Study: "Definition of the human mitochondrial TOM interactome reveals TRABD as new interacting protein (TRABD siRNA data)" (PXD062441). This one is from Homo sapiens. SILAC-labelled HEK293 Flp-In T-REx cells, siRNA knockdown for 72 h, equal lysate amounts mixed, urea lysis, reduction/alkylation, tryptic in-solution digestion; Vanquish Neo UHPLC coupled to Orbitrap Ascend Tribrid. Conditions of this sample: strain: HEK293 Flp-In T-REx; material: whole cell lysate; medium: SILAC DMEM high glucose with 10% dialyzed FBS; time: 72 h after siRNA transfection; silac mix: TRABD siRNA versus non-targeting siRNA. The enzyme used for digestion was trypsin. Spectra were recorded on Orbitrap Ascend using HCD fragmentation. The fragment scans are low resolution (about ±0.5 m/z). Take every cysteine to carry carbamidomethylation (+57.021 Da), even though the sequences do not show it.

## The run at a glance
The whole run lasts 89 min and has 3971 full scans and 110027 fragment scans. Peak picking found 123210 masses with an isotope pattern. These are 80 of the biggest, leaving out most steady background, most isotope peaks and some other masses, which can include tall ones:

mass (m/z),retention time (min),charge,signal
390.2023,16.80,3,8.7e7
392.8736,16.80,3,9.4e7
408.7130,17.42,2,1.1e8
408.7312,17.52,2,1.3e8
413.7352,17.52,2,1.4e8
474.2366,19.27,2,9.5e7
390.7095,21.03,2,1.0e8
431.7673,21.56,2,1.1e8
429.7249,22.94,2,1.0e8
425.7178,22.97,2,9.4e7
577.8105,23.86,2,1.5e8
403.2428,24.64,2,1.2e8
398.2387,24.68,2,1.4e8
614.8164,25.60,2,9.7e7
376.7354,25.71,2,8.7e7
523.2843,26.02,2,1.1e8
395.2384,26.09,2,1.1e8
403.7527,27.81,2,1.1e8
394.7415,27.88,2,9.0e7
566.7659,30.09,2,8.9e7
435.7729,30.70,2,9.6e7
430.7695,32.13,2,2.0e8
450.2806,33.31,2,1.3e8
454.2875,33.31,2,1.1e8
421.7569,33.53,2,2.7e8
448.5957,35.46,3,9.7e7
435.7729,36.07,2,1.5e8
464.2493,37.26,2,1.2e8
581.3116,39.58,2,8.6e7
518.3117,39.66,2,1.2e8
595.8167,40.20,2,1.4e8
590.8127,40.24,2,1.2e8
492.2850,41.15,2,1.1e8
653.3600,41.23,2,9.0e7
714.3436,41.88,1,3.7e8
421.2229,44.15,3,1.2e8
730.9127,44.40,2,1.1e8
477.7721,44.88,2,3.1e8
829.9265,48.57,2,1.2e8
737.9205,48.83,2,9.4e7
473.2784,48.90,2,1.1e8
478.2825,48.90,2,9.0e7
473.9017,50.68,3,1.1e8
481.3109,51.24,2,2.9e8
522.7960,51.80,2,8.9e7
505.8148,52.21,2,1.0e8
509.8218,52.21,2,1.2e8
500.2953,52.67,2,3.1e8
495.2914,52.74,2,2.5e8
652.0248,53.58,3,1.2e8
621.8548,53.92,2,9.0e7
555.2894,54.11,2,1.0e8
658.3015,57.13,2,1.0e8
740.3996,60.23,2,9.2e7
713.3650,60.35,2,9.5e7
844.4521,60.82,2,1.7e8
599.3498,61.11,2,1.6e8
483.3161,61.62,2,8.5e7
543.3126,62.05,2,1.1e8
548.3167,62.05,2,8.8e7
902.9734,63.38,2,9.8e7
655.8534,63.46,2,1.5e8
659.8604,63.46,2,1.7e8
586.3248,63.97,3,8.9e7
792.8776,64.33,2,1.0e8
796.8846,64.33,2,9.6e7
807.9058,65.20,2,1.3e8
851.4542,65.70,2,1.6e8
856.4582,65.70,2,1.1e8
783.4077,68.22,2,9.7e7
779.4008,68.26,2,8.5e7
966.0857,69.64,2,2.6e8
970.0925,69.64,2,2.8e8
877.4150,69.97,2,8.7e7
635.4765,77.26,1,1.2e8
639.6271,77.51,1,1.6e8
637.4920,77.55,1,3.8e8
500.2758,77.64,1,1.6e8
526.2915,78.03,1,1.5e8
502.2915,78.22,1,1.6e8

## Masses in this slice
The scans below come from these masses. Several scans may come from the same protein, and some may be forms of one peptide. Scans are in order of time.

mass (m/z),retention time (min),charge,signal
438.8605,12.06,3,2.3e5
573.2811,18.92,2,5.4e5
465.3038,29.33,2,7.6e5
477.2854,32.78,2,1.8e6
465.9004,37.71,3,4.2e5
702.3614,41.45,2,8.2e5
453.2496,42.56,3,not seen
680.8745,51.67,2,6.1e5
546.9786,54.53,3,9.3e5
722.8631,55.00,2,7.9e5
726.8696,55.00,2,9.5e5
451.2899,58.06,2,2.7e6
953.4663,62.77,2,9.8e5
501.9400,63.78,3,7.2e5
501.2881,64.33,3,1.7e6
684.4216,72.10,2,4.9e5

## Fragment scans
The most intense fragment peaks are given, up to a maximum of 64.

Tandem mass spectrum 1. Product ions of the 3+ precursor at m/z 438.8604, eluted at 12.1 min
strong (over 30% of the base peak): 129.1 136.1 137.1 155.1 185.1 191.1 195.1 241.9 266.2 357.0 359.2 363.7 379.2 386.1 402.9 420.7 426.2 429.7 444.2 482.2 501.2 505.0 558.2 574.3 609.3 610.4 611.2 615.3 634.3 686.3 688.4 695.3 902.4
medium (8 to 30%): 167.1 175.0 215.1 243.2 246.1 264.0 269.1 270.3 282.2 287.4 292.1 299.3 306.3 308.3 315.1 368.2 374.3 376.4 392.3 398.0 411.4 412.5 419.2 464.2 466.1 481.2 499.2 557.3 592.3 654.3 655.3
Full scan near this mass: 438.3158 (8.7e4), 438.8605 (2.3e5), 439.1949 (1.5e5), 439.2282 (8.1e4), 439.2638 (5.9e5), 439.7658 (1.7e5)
Fragment matches:
185.1 → y1
357.0 → y3
444.2 → y4
501.2 → y5
558.2 → y6
615.3 → y7
308.3 → y7^2
686.3 → y8
902.4 → y10
315.1 → b6^2
379.2 → b8^2
167.1 → y1-H2O
282.2 → y2-H2O
299.3 → y7-H2O^2
482.2 → b5-H2O
499.2 → b12-H2O^2
191.1 → a2
Top candidate: FAGHSEAGGGSGDR(+10.01) 99%
Protein: Serine/threonine-protein kinase PAK 4 (PAK4, O96013)

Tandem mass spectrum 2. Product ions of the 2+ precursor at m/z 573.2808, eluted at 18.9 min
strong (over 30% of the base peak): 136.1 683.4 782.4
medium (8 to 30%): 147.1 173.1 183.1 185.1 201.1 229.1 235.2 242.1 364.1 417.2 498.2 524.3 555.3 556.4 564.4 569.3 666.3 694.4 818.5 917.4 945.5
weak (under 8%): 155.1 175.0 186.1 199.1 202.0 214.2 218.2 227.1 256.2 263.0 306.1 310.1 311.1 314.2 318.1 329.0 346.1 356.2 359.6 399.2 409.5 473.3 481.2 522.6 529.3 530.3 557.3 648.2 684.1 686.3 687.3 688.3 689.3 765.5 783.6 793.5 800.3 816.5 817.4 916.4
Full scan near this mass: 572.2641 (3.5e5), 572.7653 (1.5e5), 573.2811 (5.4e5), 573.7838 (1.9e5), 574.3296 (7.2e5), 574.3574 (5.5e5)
Fragment matches:
185.1 → y1
256.2 → y2
498.2 → y4
569.3 → y5
683.4 → y6
782.4 → y7
945.5 → y8
473.3 → y8^2
201.1 → b2
364.1 → b3
648.2 → b6
481.2 → y4-NH3
666.3 → y6-NH3
183.1 → b2-H2O
346.1 → b3-H2O
173.1 → a2
564.4 → precursor-H2O^2
136.1 → imm(Y)
783.6 → y7 isotope
Top candidate: EAYVNANQAR(+10.01) 99%
Protein: Mini-chromosome maintenance complex-binding protein (MCMBP, Q9BTE3)

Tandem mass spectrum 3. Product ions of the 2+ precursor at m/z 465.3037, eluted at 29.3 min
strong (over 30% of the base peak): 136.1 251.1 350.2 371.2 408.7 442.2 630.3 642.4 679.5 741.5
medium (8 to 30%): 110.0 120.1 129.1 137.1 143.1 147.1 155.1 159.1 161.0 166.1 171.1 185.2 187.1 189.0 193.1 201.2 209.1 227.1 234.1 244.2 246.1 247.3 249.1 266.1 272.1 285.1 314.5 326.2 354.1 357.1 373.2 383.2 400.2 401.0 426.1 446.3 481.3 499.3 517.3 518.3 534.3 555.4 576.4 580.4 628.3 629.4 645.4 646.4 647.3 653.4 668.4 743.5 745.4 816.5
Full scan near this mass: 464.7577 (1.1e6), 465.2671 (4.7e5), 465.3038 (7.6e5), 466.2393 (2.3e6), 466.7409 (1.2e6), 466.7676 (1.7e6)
Fragment matches:
155.1 → y1
354.1 → y3
580.4 → y5
679.5 → y6
816.5 → y7
408.7 → y7^2
251.1 → b2
350.2 → b3
576.4 → b5
629.4 → b6-H2O
234.1 → y4^2 or b2-NH3
110.0 → imm(H)
Top candidate: IHVILAQK(+8.01) 99%
Protein: Mini-chromosome maintenance complex-binding protein (MCMBP, Q9BTE3)

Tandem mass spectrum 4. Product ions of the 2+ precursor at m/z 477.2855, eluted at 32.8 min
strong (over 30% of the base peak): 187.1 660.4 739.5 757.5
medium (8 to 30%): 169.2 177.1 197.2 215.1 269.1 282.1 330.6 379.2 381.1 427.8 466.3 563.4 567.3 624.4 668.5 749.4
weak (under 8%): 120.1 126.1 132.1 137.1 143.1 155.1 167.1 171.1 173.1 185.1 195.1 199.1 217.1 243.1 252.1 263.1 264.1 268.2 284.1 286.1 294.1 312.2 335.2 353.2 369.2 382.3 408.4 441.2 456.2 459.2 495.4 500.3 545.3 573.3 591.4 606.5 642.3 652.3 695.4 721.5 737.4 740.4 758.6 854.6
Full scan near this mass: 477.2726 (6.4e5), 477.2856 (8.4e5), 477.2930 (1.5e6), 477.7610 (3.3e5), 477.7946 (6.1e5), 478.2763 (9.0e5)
Fragment matches:
185.1 → y1
282.1 → y2
353.2 → y3
466.3 → y4
567.3 → y5
668.5 → y6
739.5 → y7
215.1 → b2
286.1 → b3
197.2 → b2-H2O
268.2 → b3-H2O
269.1 → b3-NH3
369.2 → b4-H2O
187.1 → a2
573.3 → a6
740.4 → y7 isotope
Top candidate: TLATTLAPR(+10.01) 99%
Protein: HEAT repeat-containing protein 1 (HEATR1, Q9H583)

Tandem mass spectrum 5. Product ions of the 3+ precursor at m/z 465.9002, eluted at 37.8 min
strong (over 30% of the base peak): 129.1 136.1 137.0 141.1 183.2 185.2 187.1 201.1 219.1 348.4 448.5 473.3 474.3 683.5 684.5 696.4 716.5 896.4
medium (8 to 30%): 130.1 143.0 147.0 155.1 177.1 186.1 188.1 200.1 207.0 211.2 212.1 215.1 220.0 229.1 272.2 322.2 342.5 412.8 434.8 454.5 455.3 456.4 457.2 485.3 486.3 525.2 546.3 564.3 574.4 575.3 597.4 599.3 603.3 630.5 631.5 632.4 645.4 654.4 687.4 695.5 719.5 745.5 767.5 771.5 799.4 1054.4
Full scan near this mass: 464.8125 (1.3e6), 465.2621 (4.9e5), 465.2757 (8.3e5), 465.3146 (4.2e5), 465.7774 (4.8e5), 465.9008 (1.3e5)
Fragment matches:
185.2 → y1
322.2 → y2
799.4 → y6
896.4 → y7
1054.4 → y9
229.1 → b2
597.4 → b6
684.5 → b7
473.3 → b9^2
695.5 → y5-NH3
211.2 → b2-H2O
201.1 → a2
Top candidate: VEISAPSNFEHR(+10.01) 98%
Protein: Serine/threonine-protein kinase PAK 4 (PAK4, O96013)

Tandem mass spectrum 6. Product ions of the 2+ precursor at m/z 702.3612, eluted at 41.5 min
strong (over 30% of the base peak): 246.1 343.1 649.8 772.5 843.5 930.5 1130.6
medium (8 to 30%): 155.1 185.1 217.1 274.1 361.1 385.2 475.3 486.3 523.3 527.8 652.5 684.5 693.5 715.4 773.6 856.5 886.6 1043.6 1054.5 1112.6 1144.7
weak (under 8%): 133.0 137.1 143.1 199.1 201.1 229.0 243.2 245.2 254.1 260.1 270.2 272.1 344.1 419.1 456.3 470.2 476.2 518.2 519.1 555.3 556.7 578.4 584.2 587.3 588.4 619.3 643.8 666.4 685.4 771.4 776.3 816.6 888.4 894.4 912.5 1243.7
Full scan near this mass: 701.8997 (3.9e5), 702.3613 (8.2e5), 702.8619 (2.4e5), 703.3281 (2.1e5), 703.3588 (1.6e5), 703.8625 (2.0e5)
Fragment matches:
185.1 → y1
272.1 → y2
385.2 → y3
486.3 → y4
587.3 → y5
715.4 → y6
772.5 → y7
843.5 → y8
930.5 → y9
1043.6 → y10
1130.6 → y11
1243.7 → y12
274.1 → b2
361.1 → b3
254.1 → y2-H2O
912.5 → y9-H2O
1112.6 → y11-H2O
343.1 → b3-H2O
456.3 → b4-H2O
133.0 → a1
246.1 → a2
693.5 → precursor-H2O^2
773.6 → y7 isotope
Top candidate: CLSLSAGQTTLSR(+10.01) 99%
Protein: Mini-chromosome maintenance complex-binding protein (MCMBP, Q9BTE3)

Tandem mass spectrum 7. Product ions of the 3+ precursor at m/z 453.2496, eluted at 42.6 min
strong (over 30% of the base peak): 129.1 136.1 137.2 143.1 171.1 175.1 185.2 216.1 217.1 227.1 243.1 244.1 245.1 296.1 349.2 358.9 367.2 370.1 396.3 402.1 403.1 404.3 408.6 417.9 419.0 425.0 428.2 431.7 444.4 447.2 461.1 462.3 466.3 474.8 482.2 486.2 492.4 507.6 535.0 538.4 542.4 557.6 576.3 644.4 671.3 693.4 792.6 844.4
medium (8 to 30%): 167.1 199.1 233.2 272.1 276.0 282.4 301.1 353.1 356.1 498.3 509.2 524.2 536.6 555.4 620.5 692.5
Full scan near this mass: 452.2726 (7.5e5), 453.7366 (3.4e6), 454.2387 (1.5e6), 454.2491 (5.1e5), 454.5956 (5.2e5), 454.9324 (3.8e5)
Fragment matches:
185.2 → y1
282.4 → y2
509.2 → y4
417.9 → y7^2
524.2 → b4
167.1 → y1-H2O
199.1 → b3^2 or y3^2
396.3 → y3 or b3
482.2 → y8^2 or b8^2
Top candidate: K(+8.01)QMQDIPINPR(+10.01) 90%
Protein: DNA polymerase iota (POLI, Q9UNA4)

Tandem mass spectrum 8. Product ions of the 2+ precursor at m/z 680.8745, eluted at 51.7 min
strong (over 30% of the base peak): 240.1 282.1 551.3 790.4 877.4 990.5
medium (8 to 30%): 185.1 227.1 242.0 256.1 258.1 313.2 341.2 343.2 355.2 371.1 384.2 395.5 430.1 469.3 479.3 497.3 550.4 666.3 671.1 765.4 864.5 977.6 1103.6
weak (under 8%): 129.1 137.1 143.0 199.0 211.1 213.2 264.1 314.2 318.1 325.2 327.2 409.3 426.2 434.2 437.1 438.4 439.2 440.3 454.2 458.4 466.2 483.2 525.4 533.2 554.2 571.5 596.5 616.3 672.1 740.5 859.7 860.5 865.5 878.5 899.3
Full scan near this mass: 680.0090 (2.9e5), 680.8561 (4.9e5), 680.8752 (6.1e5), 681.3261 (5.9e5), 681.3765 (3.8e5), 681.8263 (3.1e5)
Fragment matches:
185.1 → y1
282.1 → y2
454.2 → y4
551.3 → y5
666.3 → y6
765.4 → y7
864.5 → y8
977.6 → y9
143.0 → b2
256.1 → b3
384.2 → b4
497.3 → b5
596.5 → b6
437.1 → y4-NH3
533.2 → y5-H2O
479.3 → b5-H2O
469.3 → a5
865.5 → y8 isotope
Top candidate: AALQLVVDPGDPR(+10.01) 99%
Protein: Serine/threonine-protein kinase PAK 4 (PAK4, O96013)

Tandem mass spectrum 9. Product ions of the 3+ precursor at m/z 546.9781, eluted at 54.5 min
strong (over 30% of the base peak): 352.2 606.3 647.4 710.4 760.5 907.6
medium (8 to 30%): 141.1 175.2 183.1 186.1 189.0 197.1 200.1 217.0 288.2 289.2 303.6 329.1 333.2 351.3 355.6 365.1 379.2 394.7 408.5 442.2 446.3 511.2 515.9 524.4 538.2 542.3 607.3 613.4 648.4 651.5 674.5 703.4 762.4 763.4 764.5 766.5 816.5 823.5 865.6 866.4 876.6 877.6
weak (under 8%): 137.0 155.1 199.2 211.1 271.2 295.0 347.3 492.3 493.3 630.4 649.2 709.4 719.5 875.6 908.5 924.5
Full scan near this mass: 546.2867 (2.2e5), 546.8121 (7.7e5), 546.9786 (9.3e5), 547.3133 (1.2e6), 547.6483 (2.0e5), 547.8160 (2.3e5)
Fragment matches:
155.1 → y1
542.3 → y4
613.4 → y5
710.4 → y6
823.5 → y7
763.4 → y13^2
379.2 → b3
492.3 → b4
606.3 → b5
303.6 → b5^2
703.4 → b6
352.2 → b6^2
816.5 → b7
137.0 → y1-H2O
524.4 → y4-H2O
351.3 → a3
607.3 → b5 isotope
Top candidate: LQHINPLLPACLNK(+8.01) 99%
Protein: Mini-chromosome maintenance complex-binding protein (MCMBP, Q9BTE3)

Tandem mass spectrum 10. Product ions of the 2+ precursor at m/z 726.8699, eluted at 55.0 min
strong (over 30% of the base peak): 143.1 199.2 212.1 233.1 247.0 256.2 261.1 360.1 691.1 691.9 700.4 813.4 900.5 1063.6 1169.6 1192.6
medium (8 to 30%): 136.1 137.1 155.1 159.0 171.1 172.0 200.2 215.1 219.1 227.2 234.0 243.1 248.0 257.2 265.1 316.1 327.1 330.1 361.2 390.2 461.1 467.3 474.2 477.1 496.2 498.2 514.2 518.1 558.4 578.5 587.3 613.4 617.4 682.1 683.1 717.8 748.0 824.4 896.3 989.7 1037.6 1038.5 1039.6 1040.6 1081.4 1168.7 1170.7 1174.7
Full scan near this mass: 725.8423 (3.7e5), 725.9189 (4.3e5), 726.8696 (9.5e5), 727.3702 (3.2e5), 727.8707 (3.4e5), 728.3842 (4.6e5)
Fragment matches:
155.1 → y1
256.2 → y2
498.2 → y4
613.4 → y5
700.4 → y6
813.4 → y7
900.5 → y8
1063.6 → y9
1192.6 → y10
261.1 → b2
390.2 → b3
137.1 → y1-H2O
243.1 → b2-H2O
233.1 → a2
717.8 → precursor-H2O^2
136.1 → imm(Y)
Top candidate: FLEYSISDEITK(+8.01) 99%
Protein: Mini-chromosome maintenance complex-binding protein (MCMBP, Q9BTE3)

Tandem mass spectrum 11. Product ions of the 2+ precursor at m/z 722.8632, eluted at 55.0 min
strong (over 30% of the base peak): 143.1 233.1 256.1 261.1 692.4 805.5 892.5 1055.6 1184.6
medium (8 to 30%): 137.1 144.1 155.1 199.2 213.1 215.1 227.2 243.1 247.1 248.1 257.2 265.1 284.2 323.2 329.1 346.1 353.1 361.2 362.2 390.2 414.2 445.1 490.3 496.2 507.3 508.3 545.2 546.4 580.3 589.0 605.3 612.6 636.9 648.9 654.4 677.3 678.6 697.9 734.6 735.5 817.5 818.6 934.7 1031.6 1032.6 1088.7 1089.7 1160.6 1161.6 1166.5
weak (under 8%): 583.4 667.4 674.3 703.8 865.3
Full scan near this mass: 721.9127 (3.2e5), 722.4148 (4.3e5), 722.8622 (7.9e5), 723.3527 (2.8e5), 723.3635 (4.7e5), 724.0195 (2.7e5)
Against scan 10, the neutral mass is about 8.01 Da lighter. The peaks in common include that scan's b2 and b3. Shifted by that mass: scan 10's y2 to 248.1, y4 to 490.3, y5 to 605.3, y6 to 692.4, y7 to 805.5.
Fragment matches:
248.1 → y2
361.2 → y3
490.3 → y4
605.3 → y5
692.4 → y6
805.5 → y7
892.5 → y8
1055.6 → y9
1184.6 → y10
261.1 → b2
390.2 → b3
674.3 → y6-H2O
1166.5 → y10-H2O
233.1 → a2
Top candidate: FLEYSISDEITK 99%
Protein: Mini-chromosome maintenance complex-binding protein (MCMBP, Q9BTE3)

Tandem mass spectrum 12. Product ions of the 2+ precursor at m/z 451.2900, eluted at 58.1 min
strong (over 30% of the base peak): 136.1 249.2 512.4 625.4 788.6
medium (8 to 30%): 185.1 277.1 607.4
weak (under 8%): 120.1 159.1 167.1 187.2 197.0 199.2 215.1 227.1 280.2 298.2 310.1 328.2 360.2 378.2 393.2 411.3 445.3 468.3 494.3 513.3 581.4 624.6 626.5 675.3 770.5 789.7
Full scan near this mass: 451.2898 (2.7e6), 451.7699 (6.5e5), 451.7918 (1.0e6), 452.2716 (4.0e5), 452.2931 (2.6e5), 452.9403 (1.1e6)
Fragment matches:
185.1 → y1
298.2 → y2
411.3 → y3
512.4 → y4
625.4 → y5
788.6 → y6
277.1 → b2
280.2 → y2-H2O
393.2 → y3-H2O
494.3 → y4-H2O
607.4 → y5-H2O
770.5 → y6-H2O
249.2 → a2
136.1 → imm(Y)
513.3 → y4 isotope
626.5 → y5 isotope
789.7 → y6 isotope
Top candidate: IYLTLLR(+10.01) 99%
Protein: Mini-chromosome maintenance complex-binding protein (MCMBP, Q9BTE3) (or a close relative)

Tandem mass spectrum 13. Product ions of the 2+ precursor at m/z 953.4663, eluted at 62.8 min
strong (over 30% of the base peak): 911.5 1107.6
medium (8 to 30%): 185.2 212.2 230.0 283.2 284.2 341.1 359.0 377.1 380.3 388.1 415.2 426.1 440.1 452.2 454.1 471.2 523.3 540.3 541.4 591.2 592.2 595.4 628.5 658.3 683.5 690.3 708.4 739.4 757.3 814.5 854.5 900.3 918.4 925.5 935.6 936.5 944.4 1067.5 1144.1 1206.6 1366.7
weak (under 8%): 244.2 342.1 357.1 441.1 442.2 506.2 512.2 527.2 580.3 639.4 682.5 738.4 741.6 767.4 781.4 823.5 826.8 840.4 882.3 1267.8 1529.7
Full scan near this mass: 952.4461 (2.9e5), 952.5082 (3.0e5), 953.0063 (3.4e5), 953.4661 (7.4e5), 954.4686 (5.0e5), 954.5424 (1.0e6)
Fragment matches:
440.1 → y3
628.5 → y5
757.3 → y6
814.5 → y7
911.5 → y8
1107.6 → y10
1206.6 → y11
1366.7 → y12
1529.7 → y13
230.0 → b2
377.1 → b3
540.3 → b4
739.4 → y6-H2O
212.2 → b2-H2O
359.0 → b3-H2O
523.3 → b4-NH3
682.5 → b5-H2O
781.4 → b6-H2O
512.2 → a4
944.4 → precursor-H2O^2
Top candidate: QTFYCVPVPGESTWVK(+8.01) 98%
Protein: Mini-chromosome maintenance complex-binding protein (MCMBP, Q9BTE3)

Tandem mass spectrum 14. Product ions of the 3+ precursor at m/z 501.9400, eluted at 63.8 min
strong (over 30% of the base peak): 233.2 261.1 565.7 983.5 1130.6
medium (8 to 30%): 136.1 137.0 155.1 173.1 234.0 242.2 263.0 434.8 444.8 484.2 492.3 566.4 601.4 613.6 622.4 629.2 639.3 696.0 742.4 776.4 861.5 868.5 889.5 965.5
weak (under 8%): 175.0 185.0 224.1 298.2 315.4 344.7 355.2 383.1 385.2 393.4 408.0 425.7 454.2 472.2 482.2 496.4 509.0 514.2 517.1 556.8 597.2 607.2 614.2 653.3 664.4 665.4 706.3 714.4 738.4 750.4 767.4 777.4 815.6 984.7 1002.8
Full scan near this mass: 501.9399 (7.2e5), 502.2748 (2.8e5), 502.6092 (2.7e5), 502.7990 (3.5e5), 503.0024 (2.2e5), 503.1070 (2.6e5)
Fragment matches:
155.1 → y1
242.2 → y2
355.2 → y3
639.3 → y5
767.4 → y6
868.5 → y7
434.8 → y7^2
983.5 → y8
492.3 → y8^2
1130.6 → y9
565.7 → y9^2
696.0 → y11^2
261.1 → b2
137.0 → y1-H2O
224.1 → y2-H2O
750.4 → y6-NH3
425.7 → y7-H2O^2
965.5 → y8-H2O
556.8 → y9-H2O^2
233.2 → a2
622.4 → y10^2 or y5-NH3
984.7 → y8 isotope
Top candidate: IFLFDTQHFISK(+8.01) 99%
Protein: HEAT repeat-containing protein 1 (HEATR1, Q9H583)

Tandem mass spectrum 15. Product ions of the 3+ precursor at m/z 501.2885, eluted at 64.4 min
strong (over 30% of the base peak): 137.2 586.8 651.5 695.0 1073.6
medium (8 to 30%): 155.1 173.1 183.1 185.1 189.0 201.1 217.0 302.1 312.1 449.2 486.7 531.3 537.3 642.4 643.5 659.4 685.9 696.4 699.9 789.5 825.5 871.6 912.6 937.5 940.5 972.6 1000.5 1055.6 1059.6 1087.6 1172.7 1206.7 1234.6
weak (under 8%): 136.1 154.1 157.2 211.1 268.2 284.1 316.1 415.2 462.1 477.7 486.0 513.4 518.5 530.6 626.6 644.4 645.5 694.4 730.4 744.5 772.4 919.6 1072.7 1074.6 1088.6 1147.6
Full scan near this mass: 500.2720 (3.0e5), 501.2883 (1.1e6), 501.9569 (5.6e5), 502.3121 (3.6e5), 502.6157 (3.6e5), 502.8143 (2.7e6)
Fragment matches:
155.1 → y1
302.1 → y2
449.2 → y3
659.4 → y5
825.5 → y6
972.6 → y7
486.7 → y7^2
1073.6 → y8
537.3 → y8^2
1172.7 → y9
586.8 → y9^2
651.5 → y10^2
695.0 → y11^2
201.1 → b2
940.5 → b8
137.2 → y1-H2O
284.1 → y2-H2O
1055.6 → y8-H2O
685.9 → y11-H2O^2
183.1 → b2-H2O
312.1 → b3-H2O
173.1 → a2
642.4 → y5-NH3 or y10-H2O^2
1074.6 → y8 isotope
Top candidate: LSEVTFR(+10.01)PLFFK(+8.01) 99%
Protein: HEAT repeat-containing protein 1 (HEATR1, Q9H583)

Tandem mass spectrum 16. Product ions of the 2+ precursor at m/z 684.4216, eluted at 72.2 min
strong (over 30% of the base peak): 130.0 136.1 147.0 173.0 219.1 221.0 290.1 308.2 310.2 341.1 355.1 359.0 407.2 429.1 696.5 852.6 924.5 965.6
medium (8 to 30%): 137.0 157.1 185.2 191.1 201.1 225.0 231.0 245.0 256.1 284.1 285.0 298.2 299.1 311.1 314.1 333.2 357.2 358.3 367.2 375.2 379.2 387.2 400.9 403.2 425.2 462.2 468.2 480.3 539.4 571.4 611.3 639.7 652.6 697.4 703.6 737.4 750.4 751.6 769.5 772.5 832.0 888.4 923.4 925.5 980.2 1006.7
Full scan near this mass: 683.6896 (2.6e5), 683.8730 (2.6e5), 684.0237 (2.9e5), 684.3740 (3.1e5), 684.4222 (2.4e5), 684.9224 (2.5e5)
Fragment matches:
284.1 → y2
355.1 → y3
468.2 → y4
539.4 → y5
652.6 → y6
751.6 → y7
852.6 → y8
965.6 → y9
219.1 → b2
290.1 → b3
403.2 → b4
201.1 → b2-H2O
191.1 → a2
375.2 → a4
Top candidate: FAALITVLALAEK(+8.01) 99%
Protein: HEAT repeat-containing protein 1 (HEATR1, Q9H583)

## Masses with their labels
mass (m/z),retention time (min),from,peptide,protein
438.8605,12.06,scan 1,FAGHSEAGGGSGDR(+10.01),PAK4
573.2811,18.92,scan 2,EAYVNANQAR(+10.01),MCMBP
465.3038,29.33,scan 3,IHVILAQK(+8.01),MCMBP
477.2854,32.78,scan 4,TLATTLAPR(+10.01),HEATR1
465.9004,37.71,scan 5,VEISAPSNFEHR(+10.01),PAK4
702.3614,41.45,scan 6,CLSLSAGQTTLSR(+10.01),MCMBP
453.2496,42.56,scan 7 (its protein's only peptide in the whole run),K(+8.01)QMQDIPINPR(+10.01),POLI (rests on one peptide)
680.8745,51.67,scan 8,AALQLVVDPGDPR(+10.01),PAK4
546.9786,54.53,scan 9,LQHINPLLPACLNK(+8.01),MCMBP
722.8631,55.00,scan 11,FLEYSISDEITK,MCMBP
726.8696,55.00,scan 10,FLEYSISDEITK(+8.01),MCMBP
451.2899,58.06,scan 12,IYLTLLR(+10.01),MCMBP (or a close relative)
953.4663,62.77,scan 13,QTFYCVPVPGESTWVK(+8.01),MCMBP
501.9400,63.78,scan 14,IFLFDTQHFISK(+8.01),HEATR1
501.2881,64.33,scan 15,LSEVTFR(+10.01)PLFFK(+8.01),HEATR1
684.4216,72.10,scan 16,FAALITVLALAEK(+8.01),HEATR1

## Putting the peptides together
- Scans 1, 5 and 8: 3 peptides of Serine/threonine-protein kinase PAK 4 (PAK4, O96013). These scans cover residues 9-20, 138-151 and 306-318 of its 591 residues.
- Scans 2, 3, 6, 9, 10, 11, 12 and 13: 7 peptides of Mini-chromosome maintenance complex-binding protein (MCMBP, Q9BTE3). These scans cover residues 127-152, 307-328, 553-571 and 602-614 of its 642 residues. 1 of the peptides could also come from a close relative.
- Scans 4, 14, 15 and 16: 4 peptides of HEAT repeat-containing protein 1 (HEATR1, Q9H583). These scans cover residues 1812-1820, 1907-1918, 2002-2013 and 2082-2094 of its 2144 residues.